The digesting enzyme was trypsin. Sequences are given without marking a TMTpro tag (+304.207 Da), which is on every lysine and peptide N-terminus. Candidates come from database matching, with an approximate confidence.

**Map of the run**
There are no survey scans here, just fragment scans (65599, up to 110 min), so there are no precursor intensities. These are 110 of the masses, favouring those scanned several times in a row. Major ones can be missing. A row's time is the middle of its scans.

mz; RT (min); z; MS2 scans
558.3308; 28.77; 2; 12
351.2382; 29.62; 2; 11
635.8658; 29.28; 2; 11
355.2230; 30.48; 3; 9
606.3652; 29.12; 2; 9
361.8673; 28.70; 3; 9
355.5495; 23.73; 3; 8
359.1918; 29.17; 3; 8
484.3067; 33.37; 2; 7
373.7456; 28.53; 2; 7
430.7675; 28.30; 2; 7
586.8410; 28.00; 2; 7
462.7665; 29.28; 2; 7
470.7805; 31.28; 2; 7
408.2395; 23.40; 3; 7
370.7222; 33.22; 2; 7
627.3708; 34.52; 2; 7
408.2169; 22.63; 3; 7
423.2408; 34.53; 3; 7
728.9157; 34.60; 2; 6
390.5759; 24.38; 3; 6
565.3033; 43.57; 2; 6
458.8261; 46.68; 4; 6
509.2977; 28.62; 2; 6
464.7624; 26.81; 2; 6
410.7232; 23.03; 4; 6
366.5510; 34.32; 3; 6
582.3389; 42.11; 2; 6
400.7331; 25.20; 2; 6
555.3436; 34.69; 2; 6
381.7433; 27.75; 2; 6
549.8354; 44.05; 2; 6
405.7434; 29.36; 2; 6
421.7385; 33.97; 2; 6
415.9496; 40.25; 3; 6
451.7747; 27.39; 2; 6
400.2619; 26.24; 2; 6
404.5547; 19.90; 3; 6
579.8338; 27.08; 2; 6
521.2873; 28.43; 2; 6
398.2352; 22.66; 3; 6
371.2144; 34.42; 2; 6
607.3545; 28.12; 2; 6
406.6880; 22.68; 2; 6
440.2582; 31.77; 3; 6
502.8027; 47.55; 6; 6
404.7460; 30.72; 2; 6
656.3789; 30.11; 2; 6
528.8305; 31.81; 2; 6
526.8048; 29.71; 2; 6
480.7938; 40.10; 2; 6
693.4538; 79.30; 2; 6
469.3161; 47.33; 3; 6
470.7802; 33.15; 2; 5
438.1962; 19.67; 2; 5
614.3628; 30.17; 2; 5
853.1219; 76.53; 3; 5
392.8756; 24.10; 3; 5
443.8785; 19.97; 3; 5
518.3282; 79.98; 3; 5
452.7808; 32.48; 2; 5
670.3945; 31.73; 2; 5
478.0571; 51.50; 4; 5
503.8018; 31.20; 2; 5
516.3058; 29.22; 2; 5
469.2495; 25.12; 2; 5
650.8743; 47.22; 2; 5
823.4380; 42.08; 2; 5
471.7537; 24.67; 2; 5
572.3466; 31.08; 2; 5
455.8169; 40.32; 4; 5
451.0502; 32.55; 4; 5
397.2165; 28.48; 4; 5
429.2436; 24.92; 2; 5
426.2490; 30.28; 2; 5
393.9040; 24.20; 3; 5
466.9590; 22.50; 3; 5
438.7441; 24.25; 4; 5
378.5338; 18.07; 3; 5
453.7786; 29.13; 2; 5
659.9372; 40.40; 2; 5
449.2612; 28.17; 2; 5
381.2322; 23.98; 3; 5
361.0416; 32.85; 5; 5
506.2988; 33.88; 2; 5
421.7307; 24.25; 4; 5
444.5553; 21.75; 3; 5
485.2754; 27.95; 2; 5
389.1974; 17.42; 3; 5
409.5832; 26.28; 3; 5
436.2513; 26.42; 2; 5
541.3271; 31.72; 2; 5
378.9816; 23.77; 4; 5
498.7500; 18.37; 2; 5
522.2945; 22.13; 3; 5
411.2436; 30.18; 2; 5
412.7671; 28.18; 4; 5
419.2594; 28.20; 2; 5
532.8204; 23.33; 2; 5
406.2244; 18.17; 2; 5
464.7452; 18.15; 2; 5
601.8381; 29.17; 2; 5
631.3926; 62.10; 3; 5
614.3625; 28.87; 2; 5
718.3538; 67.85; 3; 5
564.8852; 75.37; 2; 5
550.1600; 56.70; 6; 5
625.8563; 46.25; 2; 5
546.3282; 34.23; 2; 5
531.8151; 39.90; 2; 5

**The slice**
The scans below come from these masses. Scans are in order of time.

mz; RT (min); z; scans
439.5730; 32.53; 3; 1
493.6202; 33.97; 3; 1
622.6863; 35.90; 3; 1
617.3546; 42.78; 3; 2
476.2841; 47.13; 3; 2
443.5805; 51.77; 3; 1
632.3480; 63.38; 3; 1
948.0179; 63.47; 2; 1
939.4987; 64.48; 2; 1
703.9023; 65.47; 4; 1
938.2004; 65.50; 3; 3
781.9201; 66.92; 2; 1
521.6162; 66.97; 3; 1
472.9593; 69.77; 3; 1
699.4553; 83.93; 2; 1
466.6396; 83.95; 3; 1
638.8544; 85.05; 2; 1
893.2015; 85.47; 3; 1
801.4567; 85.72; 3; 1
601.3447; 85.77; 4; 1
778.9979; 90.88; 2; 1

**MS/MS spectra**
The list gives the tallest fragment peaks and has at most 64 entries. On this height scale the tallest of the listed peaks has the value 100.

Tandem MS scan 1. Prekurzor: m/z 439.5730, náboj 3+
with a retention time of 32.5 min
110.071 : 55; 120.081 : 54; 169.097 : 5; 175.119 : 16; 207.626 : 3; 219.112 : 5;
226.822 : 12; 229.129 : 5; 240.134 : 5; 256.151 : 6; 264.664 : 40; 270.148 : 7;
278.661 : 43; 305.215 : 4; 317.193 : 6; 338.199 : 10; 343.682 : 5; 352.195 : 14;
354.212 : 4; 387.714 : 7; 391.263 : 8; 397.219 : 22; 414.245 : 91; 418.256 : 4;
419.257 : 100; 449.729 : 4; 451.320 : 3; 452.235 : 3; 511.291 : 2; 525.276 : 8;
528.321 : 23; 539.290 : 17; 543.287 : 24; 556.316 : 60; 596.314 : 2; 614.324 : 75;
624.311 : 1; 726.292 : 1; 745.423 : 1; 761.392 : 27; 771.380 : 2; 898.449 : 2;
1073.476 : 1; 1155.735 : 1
Fragment annotation: 175.119 [y1] | 317.193 [y3] | 414.245 [y4] | 207.626 [y4^2+] | 543.287 [y5] | 614.324 [y6] | 761.392 [y7] | 898.449 [y8] | 449.729 [y8^2+] | 419.257 [b1] | 556.316 [b2] | 278.661 [b2^2+] | 352.195 [b3^2+] | 387.714 [b4^2+] | 452.235 [b5^2+] | 229.129 [y2-NH3] | 397.219 [y4-NH3] | 525.276 [y5-H2O] | 596.314 [y6-H2O] | 539.290 [b2-NH3] | 270.148 [b2-NH3^2+] | 343.682 [b3-NH3^2+] | 391.263 [a1] | 528.321 [a2] | 169.097 [int. PA] | 219.112 [int. FA] | 240.134 [int. PAA] | 110.071 [immonium H] | 120.081 [immonium F] | 305.215 [cleaved tag]
Putative peptide: NHFAEPAAR
P(correct): 0.99
Other possibilities: none in contention

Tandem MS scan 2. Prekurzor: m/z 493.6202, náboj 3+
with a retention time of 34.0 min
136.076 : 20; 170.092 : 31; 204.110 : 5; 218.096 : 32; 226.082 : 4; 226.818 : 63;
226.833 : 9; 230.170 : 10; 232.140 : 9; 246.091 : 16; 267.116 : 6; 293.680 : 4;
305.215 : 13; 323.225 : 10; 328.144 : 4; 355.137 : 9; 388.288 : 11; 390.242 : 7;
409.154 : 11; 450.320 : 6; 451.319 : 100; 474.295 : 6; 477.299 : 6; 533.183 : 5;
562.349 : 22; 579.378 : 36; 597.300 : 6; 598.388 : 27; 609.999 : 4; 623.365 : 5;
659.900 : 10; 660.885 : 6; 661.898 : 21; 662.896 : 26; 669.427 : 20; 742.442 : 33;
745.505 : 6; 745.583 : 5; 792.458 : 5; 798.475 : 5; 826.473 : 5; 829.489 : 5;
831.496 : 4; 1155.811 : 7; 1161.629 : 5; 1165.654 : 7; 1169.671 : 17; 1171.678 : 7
Fragment annotation: no assignments
Putative peptide: unidentified

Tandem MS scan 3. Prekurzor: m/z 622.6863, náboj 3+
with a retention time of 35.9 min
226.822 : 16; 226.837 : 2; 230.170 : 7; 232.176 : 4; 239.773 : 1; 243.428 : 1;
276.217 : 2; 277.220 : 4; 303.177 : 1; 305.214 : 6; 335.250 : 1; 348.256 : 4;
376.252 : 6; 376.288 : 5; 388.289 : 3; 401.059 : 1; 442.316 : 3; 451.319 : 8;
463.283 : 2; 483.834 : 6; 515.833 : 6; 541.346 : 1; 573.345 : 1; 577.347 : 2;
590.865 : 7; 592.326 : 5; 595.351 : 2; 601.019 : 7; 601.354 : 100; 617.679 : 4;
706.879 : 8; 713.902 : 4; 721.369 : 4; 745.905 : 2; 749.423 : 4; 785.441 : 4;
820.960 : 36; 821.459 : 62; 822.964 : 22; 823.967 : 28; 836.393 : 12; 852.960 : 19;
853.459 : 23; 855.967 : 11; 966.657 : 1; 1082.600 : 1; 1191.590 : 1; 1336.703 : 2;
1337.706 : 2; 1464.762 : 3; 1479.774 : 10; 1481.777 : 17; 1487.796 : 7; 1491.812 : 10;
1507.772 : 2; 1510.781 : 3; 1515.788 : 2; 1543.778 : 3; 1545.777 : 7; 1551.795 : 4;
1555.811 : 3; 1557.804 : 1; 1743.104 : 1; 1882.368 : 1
Fragment annotation: 451.319 [y1] | 442.316 [y2^2+] | 515.833 [y3^2+] | 573.345 [y4^2+] | 745.905 [y7^2+] | 376.252 [b1] | 463.283 [b2] | 592.326 [b3] | 721.369 [b4] | 836.393 [b5] | 966.657 [y3-CH4SO] | 483.834 [y3-CH4SO^2+] | 541.346 [y4-CH4SO^2+] | 713.902 [y7-CH4SO^2+] | 348.256 [a1] | 601.354 [precursor-CH4SO^3+] | 305.214 [cleaved tag]
Putative peptide: ASEEDM(ox)KK
P(correct): 0.90
Other possibilities: none in contention

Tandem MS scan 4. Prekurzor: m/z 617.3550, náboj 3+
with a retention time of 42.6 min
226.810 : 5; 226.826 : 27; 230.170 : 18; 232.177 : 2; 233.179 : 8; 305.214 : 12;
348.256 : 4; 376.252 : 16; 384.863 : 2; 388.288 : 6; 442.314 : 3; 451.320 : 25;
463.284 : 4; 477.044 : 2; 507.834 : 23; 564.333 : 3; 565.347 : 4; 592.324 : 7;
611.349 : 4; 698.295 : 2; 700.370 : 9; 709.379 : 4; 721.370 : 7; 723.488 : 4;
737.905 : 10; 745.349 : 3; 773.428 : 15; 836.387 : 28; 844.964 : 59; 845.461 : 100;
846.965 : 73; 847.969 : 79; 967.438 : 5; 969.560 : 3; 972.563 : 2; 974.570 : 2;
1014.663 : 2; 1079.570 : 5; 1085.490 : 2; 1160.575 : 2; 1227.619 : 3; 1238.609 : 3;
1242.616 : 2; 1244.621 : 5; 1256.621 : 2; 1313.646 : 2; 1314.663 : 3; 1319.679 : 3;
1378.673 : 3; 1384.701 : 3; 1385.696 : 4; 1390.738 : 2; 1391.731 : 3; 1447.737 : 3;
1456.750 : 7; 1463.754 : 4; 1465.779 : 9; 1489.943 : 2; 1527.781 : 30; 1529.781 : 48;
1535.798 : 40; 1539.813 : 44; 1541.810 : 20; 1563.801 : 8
Relative to scan 3, this peptide measures about 15.99 Da lighter. Shared peaks include that scan's b1, b2, b3, b4, b5, y1 and y2^2+. Moved by the same mass, divided by the ion's charge: scan 3's y3^2+ to 507.834, y4^2+ to 565.347, y7^2+ to 737.905.
Fragment annotation: 451.320 [y1] | 442.314 [y2^2+] | 1014.663 [y3] | 507.834 [y3^2+] | 565.347 [y4^2+] | 737.905 [y7^2+] | 376.252 [b1] | 463.284 [b2] | 592.324 [b3] | 721.370 [b4] | 836.387 [b5] | 967.438 [b6] | 700.370 [b7^2+] | 348.256 [a1] | 564.333 [a3] | 611.349 [precursor-H2O^3+] | 305.214 [cleaved tag]
Putative peptide: ASEEDMKK
P(correct): 0.99
Other possibilities: none in contention

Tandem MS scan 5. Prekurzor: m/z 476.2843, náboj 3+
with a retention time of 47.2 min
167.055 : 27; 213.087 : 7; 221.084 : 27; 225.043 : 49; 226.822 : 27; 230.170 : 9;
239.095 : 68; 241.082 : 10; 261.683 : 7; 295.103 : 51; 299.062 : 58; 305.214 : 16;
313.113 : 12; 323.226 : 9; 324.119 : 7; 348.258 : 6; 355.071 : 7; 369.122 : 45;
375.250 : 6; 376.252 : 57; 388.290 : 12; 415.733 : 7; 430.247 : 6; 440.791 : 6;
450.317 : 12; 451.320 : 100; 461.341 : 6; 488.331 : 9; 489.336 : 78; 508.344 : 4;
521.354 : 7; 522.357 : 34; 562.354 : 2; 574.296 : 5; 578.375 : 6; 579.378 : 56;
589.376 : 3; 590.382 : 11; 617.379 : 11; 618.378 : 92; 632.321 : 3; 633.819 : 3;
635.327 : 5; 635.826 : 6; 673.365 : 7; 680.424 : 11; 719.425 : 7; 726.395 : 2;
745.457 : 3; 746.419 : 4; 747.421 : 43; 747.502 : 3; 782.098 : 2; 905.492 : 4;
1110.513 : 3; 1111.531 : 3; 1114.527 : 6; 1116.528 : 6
Fragment annotation: 451.320 [y1] | 522.357 [y2] | 261.683 [y2^2+] | 579.378 [y3] | 680.424 [y4] | 376.252 [b1] | 489.336 [b2] | 618.378 [b3] | 747.421 [b4] | 905.492 [b6] | 562.354 [y3-NH3] | 348.258 [a1] | 461.341 [a2] | 590.382 [a3] | 719.425 [a4] | 305.214 [cleaved tag]
Putative peptide: ALEETGAK
P(correct): 0.95
Other possibilities: none in contention

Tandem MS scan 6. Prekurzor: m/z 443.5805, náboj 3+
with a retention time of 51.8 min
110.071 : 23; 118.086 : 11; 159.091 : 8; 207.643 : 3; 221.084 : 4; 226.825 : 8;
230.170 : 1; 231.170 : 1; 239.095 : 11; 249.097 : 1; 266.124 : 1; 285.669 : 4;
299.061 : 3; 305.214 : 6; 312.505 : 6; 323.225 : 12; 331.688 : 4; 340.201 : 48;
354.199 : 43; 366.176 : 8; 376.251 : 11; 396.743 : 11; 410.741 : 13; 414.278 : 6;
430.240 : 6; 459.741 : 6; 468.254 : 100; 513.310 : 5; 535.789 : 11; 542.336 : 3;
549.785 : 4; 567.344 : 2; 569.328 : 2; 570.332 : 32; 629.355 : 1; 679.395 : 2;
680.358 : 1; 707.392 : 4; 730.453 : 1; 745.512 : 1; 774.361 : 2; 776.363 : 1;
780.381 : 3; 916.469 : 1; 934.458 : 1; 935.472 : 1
Fragment annotation: 118.086 [y1] | 231.170 [y2] | 570.332 [b2] | 285.669 [b2^2+] | 707.392 [b3] | 354.199 [b3^2+] | 410.741 [b4^2+] | 468.254 [b5^2+] | 549.785 [b6^2+] | 459.741 [b5-NH3^2+] | 414.278 [a1] | 542.336 [a2] | 679.395 [a3] | 266.124 [int. QH] | 366.176 [int. HID] | 110.071 [immonium H] | 305.214 [cleaved tag]
Putative peptide: HQHIDYLV
P(correct): 0.98
Other possibilities: none in contention

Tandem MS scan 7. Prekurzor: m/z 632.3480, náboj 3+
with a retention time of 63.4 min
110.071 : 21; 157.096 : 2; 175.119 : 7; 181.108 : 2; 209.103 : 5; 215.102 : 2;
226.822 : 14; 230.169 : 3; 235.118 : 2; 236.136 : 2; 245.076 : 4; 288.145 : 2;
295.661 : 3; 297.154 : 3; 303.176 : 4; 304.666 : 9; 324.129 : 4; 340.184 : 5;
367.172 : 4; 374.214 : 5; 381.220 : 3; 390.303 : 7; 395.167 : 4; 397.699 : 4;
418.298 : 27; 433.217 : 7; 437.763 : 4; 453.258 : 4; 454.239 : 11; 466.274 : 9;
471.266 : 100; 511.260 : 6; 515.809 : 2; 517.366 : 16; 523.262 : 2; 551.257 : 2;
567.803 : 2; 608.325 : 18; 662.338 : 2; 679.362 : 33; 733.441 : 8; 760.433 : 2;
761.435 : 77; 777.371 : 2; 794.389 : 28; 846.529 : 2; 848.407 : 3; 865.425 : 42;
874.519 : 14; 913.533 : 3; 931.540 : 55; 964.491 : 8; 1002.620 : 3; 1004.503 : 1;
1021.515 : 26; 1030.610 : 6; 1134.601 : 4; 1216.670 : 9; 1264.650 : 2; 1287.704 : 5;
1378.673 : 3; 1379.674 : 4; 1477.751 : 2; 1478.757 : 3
Fragment annotation: 175.119 [y1] | 303.176 [y3] | 374.214 [y4] | 471.266 [y5] | 236.136 [y5^2+] | 608.325 [y6] | 304.666 [y6^2+] | 679.362 [y7] | 340.184 [y7^2+] | 794.389 [y8] | 397.699 [y8^2+] | 865.425 [y9] | 433.217 [y9^2+] | 964.491 [y10] | 1021.515 [y11] | 511.260 [y11^2+] | 1134.601 [y12] | 567.803 [y12^2+] | 1378.673 [y14] | 418.298 [b1] | 517.366 [b2] | 761.435 [b4] | 874.519 [b5] | 931.540 [b6] | 1030.610 [b7] | 1216.670 [b9] | 1287.704 [b10] | 454.239 [y5-NH3] | 662.338 [y7-NH3] | 848.407 [y9-NH3] | 913.533 [b6-H2O] | 390.303 [a1] | 733.441 [a4] | 846.529 [a5] | 1002.620 [a7] | 157.096 [int. GV] | 181.108 [int. AH-CO] | 209.103 [int. AH] | 215.102 [int. VD] | 235.118 [int. HP] | 245.076 [int. DE] | 297.154 [int. PAGA] | 324.129 [int. DAH] | 395.167 [int. ADAH] | 110.071 [immonium H] | 1379.674 [y14 iso1]
Putative peptide: IVDELGVADAHPAGAR
P(correct): 0.99
Other possibilities: none in contention

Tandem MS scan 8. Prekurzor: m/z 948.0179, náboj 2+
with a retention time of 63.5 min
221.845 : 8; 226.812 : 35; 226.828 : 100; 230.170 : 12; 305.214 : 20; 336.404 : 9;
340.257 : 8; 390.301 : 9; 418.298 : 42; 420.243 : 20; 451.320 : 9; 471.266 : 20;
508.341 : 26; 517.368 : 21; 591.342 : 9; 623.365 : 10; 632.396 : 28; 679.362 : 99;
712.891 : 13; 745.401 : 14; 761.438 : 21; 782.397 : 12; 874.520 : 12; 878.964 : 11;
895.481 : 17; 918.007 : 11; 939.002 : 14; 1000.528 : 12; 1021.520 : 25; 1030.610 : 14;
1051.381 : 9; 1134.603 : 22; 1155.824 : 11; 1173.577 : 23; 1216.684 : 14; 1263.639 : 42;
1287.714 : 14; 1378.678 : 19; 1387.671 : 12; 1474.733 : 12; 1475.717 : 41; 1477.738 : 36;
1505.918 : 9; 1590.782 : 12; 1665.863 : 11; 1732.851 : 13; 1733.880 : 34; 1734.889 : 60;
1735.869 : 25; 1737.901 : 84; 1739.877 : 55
The same neutral mass as scan 7, at another charge and at about the same time. The peaks in common include scan 7's b7, b9, b10, y5, y7, y11, y12 and y14.
Fragment annotation: 471.266 [y5] | 679.362 [y7] | 1021.520 [y11] | 1134.603 [y12] | 1263.639 [y13] | 1378.678 [y14] | 1477.738 [y15] | 418.298 [b1] | 517.368 [b2] | 632.396 [b3] | 761.438 [b4] | 874.520 [b5] | 1030.610 [b7] | 1216.684 [b9] | 1287.714 [b10] | 712.891 [b11^2+] | 390.301 [a1] | 939.002 [precursor-H2O^2+] | 305.214 [cleaved tag]
Putative peptide: IVDELGVADAHPAGAR
P(correct): 0.99
Other possibilities: none in contention

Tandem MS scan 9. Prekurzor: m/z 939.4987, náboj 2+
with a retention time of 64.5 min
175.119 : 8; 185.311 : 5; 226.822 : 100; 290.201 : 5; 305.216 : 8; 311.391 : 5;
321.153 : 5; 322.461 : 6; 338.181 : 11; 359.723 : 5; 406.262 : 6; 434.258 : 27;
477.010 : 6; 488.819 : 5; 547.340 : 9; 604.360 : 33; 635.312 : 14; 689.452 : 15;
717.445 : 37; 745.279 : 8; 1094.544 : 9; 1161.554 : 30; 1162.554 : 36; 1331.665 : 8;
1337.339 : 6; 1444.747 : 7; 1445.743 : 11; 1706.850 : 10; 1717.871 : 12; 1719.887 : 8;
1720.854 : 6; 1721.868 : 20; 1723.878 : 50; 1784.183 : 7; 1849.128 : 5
Fragment annotation: 175.119 [y1] | 338.181 [y2] | 635.312 [y5] | 1161.554 [y10] | 1331.665 [y12] | 1444.747 [y13] | 434.258 [b1] | 547.340 [b2] | 604.360 [b3] | 717.445 [b4] | 321.153 [y2-NH3] | 406.262 [a1] | 689.452 [a4] | 305.216 [cleaved tag] | 1162.554 [y10 iso1] | 1445.743 [y13 iso1]
Putative peptide: ELGIPVNSEPAEYR
P(correct): 0.99
Other possibilities: none in contention

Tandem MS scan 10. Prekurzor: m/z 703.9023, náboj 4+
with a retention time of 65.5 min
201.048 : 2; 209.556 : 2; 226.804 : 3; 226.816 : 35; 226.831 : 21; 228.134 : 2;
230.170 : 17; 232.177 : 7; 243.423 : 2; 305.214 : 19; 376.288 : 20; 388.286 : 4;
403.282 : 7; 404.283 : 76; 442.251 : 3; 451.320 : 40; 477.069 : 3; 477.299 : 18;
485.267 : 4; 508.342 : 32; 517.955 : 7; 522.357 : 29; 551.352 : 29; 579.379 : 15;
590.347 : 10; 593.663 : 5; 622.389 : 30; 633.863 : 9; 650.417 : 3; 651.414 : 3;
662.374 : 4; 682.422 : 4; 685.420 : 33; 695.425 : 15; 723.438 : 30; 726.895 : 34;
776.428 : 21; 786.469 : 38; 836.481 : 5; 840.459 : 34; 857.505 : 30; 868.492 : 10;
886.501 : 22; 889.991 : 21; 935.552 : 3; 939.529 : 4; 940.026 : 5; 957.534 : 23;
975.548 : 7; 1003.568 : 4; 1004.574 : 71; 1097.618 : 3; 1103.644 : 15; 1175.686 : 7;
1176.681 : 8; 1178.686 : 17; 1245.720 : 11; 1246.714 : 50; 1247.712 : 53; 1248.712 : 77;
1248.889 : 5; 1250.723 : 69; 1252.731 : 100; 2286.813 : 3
Fragment annotation: 451.320 [y1] | 508.342 [y2] | 579.379 [y3] | 650.417 [y4] | 836.481 [y6] | 935.552 [y7] | 477.299 [b3^2+] | 590.347 [b5^2+] | 633.863 [b6^2+] | 662.374 [b7^2+] | 726.895 [b8^2+] | 776.428 [b9^2+] | 840.459 [b10^2+] | 889.991 [b11^2+] | 939.529 [b12^2+] | 1248.712 [b6-H2O] | 305.214 [cleaved tag] | 940.026 [b12^2+ iso1]
Putative peptide: SEKPESGEVQVVVADAAGK
P(correct): 0.99
Other possibilities: none in contention
Further peaks fit a co-eluting peptide: VFATYAK (2+), giving 522.357 [y2] | 551.352 [b2] | 622.389 [b3] | 685.420 [y3] | 723.438 [b4] | 786.469 [y4] | 857.505 [y5] | 886.501 [b5] | 957.534 [b6] | 1004.574 [y6]

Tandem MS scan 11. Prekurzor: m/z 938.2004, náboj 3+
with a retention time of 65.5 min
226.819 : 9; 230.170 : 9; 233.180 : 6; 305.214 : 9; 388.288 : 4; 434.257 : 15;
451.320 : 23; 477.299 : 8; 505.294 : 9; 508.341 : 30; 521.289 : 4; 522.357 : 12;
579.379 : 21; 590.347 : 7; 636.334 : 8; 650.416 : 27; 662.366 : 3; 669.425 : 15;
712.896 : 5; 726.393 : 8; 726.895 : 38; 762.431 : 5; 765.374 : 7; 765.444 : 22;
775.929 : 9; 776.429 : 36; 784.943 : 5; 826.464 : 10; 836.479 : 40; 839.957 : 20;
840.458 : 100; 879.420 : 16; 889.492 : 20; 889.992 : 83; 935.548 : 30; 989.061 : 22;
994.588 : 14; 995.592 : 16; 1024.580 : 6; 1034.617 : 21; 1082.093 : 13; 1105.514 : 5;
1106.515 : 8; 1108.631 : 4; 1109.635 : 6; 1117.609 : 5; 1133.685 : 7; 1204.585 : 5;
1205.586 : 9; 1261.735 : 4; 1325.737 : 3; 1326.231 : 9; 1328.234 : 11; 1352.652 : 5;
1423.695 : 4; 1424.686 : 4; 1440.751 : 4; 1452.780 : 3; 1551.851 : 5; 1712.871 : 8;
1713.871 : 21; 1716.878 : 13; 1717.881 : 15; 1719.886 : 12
The same neutral mass as scan 10, in a different charge state and at about the same time. Recurring here: that scan's b10^2+, b11^2+, y1, y2, y3, y4, y6 and y7.
Fragment annotation: 451.320 [y1] | 508.341 [y2] | 579.379 [y3] | 650.416 [y4] | 765.444 [y5] | 836.479 [y6] | 935.548 [y7] | 1034.617 [y8] | 1133.685 [y9] | 1261.735 [y10] | 521.289 [b2] | 477.299 [b3^2+] | 590.347 [b5^2+] | 1452.780 [b8] | 726.895 [b8^2+] | 1551.851 [b9] | 776.429 [b9^2+] | 840.458 [b10^2+] | 889.992 [b11^2+] | 989.061 [b13^2+] | 1024.580 [b14^2+] | 1082.093 [b15^2+] | 1117.609 [b16^2+] | 305.214 [cleaved tag]
Putative peptide: SEKPESGEVQVVVADAAGK
P(correct): 0.99
Other possibilities: none in contention

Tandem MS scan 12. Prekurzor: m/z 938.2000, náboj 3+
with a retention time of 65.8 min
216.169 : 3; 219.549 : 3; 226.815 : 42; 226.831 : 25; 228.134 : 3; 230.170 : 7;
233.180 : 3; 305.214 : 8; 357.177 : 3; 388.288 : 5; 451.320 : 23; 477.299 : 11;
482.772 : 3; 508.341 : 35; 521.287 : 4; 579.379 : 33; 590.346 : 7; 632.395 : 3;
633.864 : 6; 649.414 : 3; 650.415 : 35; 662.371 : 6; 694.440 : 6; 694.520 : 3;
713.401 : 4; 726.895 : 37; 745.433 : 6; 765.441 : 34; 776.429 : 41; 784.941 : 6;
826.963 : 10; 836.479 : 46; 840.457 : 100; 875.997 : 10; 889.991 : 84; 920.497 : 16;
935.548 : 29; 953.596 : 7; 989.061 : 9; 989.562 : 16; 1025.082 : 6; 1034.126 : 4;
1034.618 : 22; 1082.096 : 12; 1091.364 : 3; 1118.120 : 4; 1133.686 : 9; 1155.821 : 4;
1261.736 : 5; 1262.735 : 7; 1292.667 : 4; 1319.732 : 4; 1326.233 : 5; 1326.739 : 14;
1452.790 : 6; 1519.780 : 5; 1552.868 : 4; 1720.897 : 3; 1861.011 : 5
The same precursor as scan 11 and at about the same time. Shared peaks include scan 11's y3, y4, y5, y6, y7, y8, y9 and y10.
Fragment annotation: 451.320 [y1] | 508.341 [y2] | 579.379 [y3] | 650.415 [y4] | 765.441 [y5] | 836.479 [y6] | 935.548 [y7] | 1034.618 [y8] | 1133.686 [y9] | 1261.736 [y10] | 745.433 [y12^2+] | 521.287 [b2] | 953.596 [b3] | 477.299 [b3^2+] | 590.346 [b5^2+] | 633.864 [b6^2+] | 662.371 [b7^2+] | 1452.790 [b8] | 726.895 [b8^2+] | 776.429 [b9^2+] | 840.457 [b10^2+] | 889.991 [b11^2+] | 989.061 [b13^2+] | 1082.096 [b15^2+] | 1861.011 [b12-NH3] | 228.134 [int. VQ] | 357.177 [int. EVQ] | 305.214 [cleaved tag] | 989.562 [b13^2+ iso1] | 1262.735 [y10 iso1]
Putative peptide: SEKPESGEVQVVVADAAGK
P(correct): 0.99
Other possibilities: none in contention

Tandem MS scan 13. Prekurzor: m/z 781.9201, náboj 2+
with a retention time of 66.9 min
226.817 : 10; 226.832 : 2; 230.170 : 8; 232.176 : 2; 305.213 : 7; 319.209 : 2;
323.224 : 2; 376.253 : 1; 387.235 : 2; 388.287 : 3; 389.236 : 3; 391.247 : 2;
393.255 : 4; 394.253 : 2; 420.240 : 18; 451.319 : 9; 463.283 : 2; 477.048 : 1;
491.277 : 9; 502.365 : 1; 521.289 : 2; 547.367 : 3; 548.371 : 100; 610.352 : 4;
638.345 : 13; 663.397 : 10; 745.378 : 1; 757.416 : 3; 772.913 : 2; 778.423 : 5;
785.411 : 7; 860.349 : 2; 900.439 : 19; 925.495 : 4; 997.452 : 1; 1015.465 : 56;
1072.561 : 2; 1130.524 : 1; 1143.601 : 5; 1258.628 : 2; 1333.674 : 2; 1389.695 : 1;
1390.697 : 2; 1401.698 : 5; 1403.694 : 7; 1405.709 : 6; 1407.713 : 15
Fragment annotation: 451.319 [y1] | 548.371 [y2] | 663.397 [y3] | 778.423 [y4] | 925.495 [y5] | 1072.561 [y6] | 1143.601 [y7] | 420.240 [b1] | 491.277 [b2] | 638.345 [b3] | 785.411 [b4] | 900.439 [b5] | 1015.465 [b6] | 997.452 [b6-H2O] | 463.283 [a2] | 610.352 [a3] | 757.416 [a4] | 772.913 [precursor-H2O^2+] | 305.213 [cleaved tag]
Putative peptide: DAFFDDPK
P(correct): 0.99
Other possibilities: none in contention

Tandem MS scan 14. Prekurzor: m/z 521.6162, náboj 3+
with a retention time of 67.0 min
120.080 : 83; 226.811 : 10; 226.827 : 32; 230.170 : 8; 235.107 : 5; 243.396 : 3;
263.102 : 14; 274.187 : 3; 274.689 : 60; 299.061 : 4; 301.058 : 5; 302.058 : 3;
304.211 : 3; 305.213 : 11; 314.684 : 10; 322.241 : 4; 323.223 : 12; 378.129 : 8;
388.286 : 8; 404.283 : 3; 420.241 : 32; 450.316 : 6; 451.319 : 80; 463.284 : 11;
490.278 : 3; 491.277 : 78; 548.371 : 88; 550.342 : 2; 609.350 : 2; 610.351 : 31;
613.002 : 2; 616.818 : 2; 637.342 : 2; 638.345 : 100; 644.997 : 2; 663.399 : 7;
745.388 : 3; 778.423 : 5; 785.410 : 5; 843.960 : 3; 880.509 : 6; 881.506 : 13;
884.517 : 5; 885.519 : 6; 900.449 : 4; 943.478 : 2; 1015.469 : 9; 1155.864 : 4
The same neutral mass as scan 13, in a different charge state and at about the same time. Shared peaks include that scan's b3, b4, b5, b6, y1, y2, y3 and y4.
Fragment annotation: 451.319 [y1] | 548.371 [y2] | 274.689 [y2^2+] | 663.399 [y3] | 778.423 [y4] | 420.241 [b1] | 491.277 [b2] | 638.345 [b3] | 785.410 [b4] | 900.449 [b5] | 1015.469 [b6] | 463.284 [a2] | 610.351 [a3] | 235.107 [int. FD-CO] | 263.102 [int. FD] | 378.129 [int. FDD] | 120.080 [immonium F] | 305.213 [cleaved tag]
Putative peptide: DAFFDDPK
P(correct): 0.99
Other possibilities: none in contention

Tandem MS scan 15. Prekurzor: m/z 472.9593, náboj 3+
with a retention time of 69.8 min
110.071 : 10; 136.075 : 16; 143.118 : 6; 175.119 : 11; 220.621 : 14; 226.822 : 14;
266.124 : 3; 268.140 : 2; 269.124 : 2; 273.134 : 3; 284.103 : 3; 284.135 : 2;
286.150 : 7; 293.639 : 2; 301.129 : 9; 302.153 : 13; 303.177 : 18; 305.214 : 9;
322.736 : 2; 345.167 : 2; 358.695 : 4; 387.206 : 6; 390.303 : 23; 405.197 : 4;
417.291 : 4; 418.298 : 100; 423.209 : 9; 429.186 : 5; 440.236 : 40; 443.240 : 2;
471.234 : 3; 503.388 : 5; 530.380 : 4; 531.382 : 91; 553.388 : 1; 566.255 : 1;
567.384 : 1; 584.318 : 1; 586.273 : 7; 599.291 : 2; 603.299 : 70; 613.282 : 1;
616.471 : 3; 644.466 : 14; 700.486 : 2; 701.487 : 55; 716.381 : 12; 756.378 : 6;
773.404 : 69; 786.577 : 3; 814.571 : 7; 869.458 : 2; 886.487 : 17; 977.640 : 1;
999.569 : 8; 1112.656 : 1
Fragment annotation: 175.119 [y1] | 303.177 [y2] | 440.236 [y3] | 220.621 [y3^2+] | 603.299 [y4] | 302.153 [y4^2+] | 716.381 [y5] | 358.695 [y5^2+] | 773.404 [y6] | 387.206 [y6^2+] | 886.487 [y7] | 999.569 [y8] | 418.298 [b1] | 531.382 [b2] | 644.466 [b3] | 701.487 [b4] | 814.571 [b5] | 977.640 [b6] | 286.150 [y2-NH3] | 423.209 [y3-NH3] | 586.273 [y4-NH3] | 293.639 [y4-NH3^2+] | 756.378 [y6-NH3] | 869.458 [y7-NH3] | 390.303 [a1] | 503.388 [a2] | 616.471 [a3] | 786.577 [a5] | 266.124 [int. HQ] | 273.134 [int. YH-CO] | 301.129 [int. YH] | 429.186 [int. YHQ] | 471.234 [int. GIYH] | 110.071 [immonium H] | 136.075 [immonium Y] | 305.214 [cleaved tag]
Putative peptide: ILLGIYHQR
P(correct): 0.99
Other possibilities: none in contention

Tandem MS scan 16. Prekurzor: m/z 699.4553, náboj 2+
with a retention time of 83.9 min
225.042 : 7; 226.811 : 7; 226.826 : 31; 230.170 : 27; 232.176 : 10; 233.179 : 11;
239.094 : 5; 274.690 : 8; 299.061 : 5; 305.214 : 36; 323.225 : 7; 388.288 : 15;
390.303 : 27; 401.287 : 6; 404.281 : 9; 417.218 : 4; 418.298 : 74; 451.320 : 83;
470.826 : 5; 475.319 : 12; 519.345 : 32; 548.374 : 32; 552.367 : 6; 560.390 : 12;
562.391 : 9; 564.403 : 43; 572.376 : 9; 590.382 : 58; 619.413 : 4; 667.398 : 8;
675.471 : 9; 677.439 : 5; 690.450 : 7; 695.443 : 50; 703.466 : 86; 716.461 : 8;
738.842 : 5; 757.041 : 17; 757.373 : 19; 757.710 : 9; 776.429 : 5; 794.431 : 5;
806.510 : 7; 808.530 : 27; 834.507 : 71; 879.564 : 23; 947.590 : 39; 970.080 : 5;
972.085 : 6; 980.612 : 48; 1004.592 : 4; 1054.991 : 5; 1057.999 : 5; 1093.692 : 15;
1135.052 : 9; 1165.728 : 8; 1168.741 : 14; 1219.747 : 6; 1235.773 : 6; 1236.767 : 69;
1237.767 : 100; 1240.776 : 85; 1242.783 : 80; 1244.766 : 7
Fragment annotation: 451.320 [y1] | 564.403 [y2] | 695.443 [y3] | 808.530 [y4] | 879.564 [y5] | 980.612 [y6] | 418.298 [b1] | 519.345 [b2] | 590.382 [b3] | 703.466 [b4] | 834.507 [b5] | 947.590 [b6] | 572.376 [b3-H2O] | 390.303 [a1] | 562.391 [a3] | 675.471 [a4] | 806.510 [a5] | 690.450 [precursor-H2O^2+] | 417.218 [int. TALM] | 305.214 [cleaved tag]
Putative peptide: LTALMLK
P(correct): 0.99
Other possibilities: none in contention

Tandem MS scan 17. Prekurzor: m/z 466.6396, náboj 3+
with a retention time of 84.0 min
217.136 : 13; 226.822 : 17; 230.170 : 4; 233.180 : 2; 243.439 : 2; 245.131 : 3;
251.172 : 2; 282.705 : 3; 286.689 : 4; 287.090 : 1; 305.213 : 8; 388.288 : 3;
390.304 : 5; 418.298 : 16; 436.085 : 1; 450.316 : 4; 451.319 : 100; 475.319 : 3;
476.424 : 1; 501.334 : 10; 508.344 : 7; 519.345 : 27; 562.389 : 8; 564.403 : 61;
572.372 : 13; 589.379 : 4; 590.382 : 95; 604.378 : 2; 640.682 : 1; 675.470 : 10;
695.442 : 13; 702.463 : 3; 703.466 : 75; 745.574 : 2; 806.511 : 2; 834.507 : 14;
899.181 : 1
Same neutral mass as scan 16, at another charge and at about the same time. Shared peaks include that scan's b1, b2, b3, b4, b5, y1, y2 and y3.
Fragment annotation: 451.319 [y1] | 564.403 [y2] | 282.705 [y2^2+] | 695.442 [y3] | 418.298 [b1] | 519.345 [b2] | 590.382 [b3] | 703.466 [b4] | 834.507 [b5] | 501.334 [b2-H2O] | 572.372 [b3-H2O] | 390.304 [a1] | 562.389 [a3] | 675.470 [a4] | 806.511 [a5] | 217.136 [int. LM-CO] | 245.131 [int. LM] | 305.213 [cleaved tag]
Putative peptide: LTALMLK
P(correct): 0.98
Other possibilities: none in contention

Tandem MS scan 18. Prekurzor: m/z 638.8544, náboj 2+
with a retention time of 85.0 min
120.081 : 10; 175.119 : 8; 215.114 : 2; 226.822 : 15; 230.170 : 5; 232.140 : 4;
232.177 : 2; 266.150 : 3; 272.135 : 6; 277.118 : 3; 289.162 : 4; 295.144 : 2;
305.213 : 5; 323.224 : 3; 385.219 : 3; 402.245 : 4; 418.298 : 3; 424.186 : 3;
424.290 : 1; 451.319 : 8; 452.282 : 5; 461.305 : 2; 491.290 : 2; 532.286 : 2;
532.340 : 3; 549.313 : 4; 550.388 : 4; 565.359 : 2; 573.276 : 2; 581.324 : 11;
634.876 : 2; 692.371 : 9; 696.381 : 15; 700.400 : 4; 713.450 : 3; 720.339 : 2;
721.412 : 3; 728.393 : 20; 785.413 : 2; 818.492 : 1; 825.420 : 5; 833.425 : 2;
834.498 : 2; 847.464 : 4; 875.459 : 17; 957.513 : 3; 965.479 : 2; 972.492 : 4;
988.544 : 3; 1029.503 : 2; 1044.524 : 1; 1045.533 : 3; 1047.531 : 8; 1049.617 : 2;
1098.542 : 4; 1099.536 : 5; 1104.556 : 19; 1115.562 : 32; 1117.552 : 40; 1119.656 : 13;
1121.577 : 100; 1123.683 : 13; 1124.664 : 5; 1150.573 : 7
Fragment annotation: 175.119 [y1] | 232.140 [y2] | 289.162 [y3] | 402.245 [y4] | 549.313 [y5] | 696.381 [y6] | 825.420 [y7] | 452.282 [b1] | 581.324 [b2] | 728.393 [b3] | 875.459 [b4] | 988.544 [b5] | 215.114 [y2-NH3] | 272.135 [y3-NH3] | 385.219 [y4-NH3] | 532.286 [y5-NH3] | 424.290 [a1] | 700.400 [a3] | 847.464 [a4] | 424.186 [int. EFF] | 120.081 [immonium F] | 305.213 [cleaved tag]
Putative peptide: FEFFIGGR
P(correct): 0.99
Other possibilities: none in contention

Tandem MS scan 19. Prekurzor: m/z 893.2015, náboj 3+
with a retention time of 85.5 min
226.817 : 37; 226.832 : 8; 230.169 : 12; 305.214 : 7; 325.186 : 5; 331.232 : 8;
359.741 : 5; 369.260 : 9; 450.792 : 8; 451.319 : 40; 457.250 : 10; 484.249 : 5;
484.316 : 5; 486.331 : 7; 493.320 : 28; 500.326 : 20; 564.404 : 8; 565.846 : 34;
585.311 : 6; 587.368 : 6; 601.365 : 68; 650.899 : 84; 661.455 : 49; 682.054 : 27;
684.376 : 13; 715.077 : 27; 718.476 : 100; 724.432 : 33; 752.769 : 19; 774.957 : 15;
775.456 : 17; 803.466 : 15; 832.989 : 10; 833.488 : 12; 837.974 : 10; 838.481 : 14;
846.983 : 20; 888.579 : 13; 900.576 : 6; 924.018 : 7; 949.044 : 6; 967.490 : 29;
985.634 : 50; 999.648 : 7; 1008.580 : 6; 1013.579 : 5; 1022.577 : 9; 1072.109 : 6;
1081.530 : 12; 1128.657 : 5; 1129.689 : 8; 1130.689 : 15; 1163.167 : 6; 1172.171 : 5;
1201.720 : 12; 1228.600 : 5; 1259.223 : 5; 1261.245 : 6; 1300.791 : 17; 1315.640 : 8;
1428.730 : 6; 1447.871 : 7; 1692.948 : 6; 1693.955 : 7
Fragment annotation: 451.319 [y1] | 564.404 [y2] | 661.455 [y3] | 331.232 [y3^2+] | 718.476 [y4] | 359.741 [y4^2+] | 888.579 [y6] | 985.634 [y7] | 493.320 [y7^2+] | 1129.689 [y9] | 369.260 [b1^2+] | 900.576 [b2] | 450.792 [b2^2+] | 999.648 [b3] | 500.326 [b3^2+] | 1130.689 [b4] | 565.846 [b4^2+] | 1201.720 [b5] | 601.365 [b5^2+] | 1300.791 [b6] | 650.899 [b6^2+] | 1447.871 [b7] | 724.432 [b7^2+] | 774.957 [b8^2+] | 803.466 [b9^2+] | 1692.948 [b10] | 846.983 [b10^2+] | 924.018 [b12^2+] | 837.974 [b10-H2O^2+] | 325.186 [int. PGIG] | 305.214 [cleaved tag] | 775.456 [b8^2+ iso1] | 838.481 [b10-H2O^2+ iso1] | 1693.955 [b10 iso1]
Putative peptide: KYVMAVFTGSPGIGPLK
P(correct): 0.99
Other possibilities: none in contention

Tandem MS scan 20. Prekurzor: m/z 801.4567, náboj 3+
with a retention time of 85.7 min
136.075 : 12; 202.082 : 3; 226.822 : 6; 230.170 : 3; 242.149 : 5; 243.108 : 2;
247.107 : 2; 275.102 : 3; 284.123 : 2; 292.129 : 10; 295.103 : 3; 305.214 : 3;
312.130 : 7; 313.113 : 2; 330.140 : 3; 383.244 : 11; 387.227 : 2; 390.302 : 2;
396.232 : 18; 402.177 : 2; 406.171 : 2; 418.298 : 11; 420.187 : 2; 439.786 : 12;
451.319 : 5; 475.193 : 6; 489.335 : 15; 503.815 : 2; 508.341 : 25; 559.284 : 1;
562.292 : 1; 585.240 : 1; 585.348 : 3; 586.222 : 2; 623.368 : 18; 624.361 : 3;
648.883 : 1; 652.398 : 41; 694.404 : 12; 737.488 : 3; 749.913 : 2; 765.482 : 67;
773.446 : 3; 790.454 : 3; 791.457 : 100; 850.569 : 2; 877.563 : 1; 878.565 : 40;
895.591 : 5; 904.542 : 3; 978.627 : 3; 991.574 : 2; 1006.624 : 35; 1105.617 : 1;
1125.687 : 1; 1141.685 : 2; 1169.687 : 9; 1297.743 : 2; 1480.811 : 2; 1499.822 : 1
Fragment annotation: 451.319 [y1] | 508.341 [y2] | 623.368 [y3] | 694.404 [y4] | 791.457 [y5] | 396.232 [y5^2+] | 904.542 [y6] | 991.574 [y7] | 1105.617 [y8] | 418.298 [b1] | 489.335 [b2] | 652.398 [b3] | 765.482 [b4] | 878.565 [b5] | 1006.624 [b6] | 1169.687 [b7] | 1297.743 [b8] | 773.446 [y5-H2O] | 387.227 [y5-H2O^2+] | 1480.811 [b10-H2O] | 390.302 [a1] | 737.488 [a4] | 850.569 [a5] | 978.627 [a6] | 1141.685 [a7] | 202.082 [int. NS] | 242.149 [int. LQ] | 243.108 [int. QN] | 284.123 [int. PAD] | 292.129 [int. QY] | 312.130 [int. QNS-H2O] | 330.140 [int. QNS] | 406.171 [int. YQN] | 420.187 [int. QYQ] | 136.075 [immonium Y] | 305.214 [cleaved tag]
Putative peptide: LAYLLQYQNSIPADGK
P(correct): 0.99
Other possibilities: none in contention

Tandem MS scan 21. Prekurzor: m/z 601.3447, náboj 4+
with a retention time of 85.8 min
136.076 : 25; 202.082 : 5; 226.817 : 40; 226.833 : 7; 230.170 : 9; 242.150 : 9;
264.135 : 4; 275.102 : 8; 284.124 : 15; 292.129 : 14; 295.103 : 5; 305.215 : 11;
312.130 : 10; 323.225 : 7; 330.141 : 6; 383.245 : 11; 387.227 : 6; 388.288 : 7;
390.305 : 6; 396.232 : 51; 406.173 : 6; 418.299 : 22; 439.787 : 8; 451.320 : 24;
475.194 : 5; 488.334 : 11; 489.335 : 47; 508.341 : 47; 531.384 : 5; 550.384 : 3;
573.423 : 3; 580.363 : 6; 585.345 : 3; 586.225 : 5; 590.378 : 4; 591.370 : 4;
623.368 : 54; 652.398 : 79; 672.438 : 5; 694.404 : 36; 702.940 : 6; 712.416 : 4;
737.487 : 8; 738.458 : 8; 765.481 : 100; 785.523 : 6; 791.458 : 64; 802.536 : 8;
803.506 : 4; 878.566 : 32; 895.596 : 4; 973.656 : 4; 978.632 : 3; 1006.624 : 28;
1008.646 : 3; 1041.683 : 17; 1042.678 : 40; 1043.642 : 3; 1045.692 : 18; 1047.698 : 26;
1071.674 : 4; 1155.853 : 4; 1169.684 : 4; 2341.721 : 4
Same neutral mass as scan 20, in a different charge state and at about the same time. Shared peaks include that scan's b6, b7, y1, y2, y3, y4, y5 and y5^2+.
Fragment annotation: 451.320 [y1] | 508.341 [y2] | 623.368 [y3] | 694.404 [y4] | 791.458 [y5] | 396.232 [y5^2+] | 418.299 [b1] | 489.335 [b2] | 652.398 [b3] | 765.481 [b4] | 878.566 [b5] | 1006.624 [b6] | 1169.684 [b7] | 387.227 [y5-H2O^2+] | 390.305 [a1] | 737.487 [a4] | 978.632 [a6] | 202.082 [int. NS] | 242.150 [int. LQ] | 264.135 [int. QY-CO] | 284.124 [int. PAD] | 292.129 [int. QY] | 312.130 [int. QNS-H2O] | 330.141 [int. QNS] | 406.173 [int. YQN] | 136.076 [immonium Y] | 305.215 [cleaved tag]
Putative peptide: LAYLLQYQNSIPADGK
P(correct): 0.99
Other possibilities: none in contention

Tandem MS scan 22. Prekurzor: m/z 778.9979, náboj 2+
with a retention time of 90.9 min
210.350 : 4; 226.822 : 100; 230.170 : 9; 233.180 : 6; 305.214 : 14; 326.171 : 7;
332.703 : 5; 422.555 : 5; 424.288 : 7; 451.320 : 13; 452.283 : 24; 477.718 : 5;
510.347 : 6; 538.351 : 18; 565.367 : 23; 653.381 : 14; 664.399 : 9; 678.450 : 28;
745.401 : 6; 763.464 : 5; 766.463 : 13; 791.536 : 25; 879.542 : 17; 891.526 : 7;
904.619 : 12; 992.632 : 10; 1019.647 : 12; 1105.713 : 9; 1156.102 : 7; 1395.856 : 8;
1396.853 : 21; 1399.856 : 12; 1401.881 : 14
Fragment annotation: 451.320 [y1] | 538.351 [y2] | 653.381 [y3] | 766.463 [y4] | 879.542 [y5] | 992.632 [y6] | 1105.713 [y7] | 452.283 [b1] | 565.367 [b2] | 678.450 [b3] | 791.536 [b4] | 904.619 [b5] | 1019.647 [b6] | 424.288 [a1] | 305.214 [cleaved tag]
Putative peptide: FLILLDSK
P(correct): 0.99
Other possibilities: none in contention

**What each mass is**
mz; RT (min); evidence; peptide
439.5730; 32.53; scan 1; NHFAEPAAR
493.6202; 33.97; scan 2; unknown
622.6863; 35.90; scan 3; ASEEDM(ox)KK
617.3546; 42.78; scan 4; ASEEDMKK
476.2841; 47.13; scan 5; ALEETGAK
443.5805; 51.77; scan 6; HQHIDYLV
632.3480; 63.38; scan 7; IVDELGVADAHPAGAR
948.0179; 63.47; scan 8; IVDELGVADAHPAGAR
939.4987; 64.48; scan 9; ELGIPVNSEPAEYR
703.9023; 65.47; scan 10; SEKPESGEVQVVVADAAGK
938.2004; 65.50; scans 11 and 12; SEKPESGEVQVVVADAAGK
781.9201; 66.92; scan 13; DAFFDDPK
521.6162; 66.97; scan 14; DAFFDDPK
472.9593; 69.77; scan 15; ILLGIYHQR
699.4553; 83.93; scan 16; LTALMLK
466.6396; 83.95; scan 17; LTALMLK
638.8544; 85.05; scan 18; FEFFIGGR
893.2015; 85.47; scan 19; KYVMAVFTGSPGIGPLK
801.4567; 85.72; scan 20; LAYLLQYQNSIPADGK
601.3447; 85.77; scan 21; LAYLLQYQNSIPADGK
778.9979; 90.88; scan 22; FLILLDSK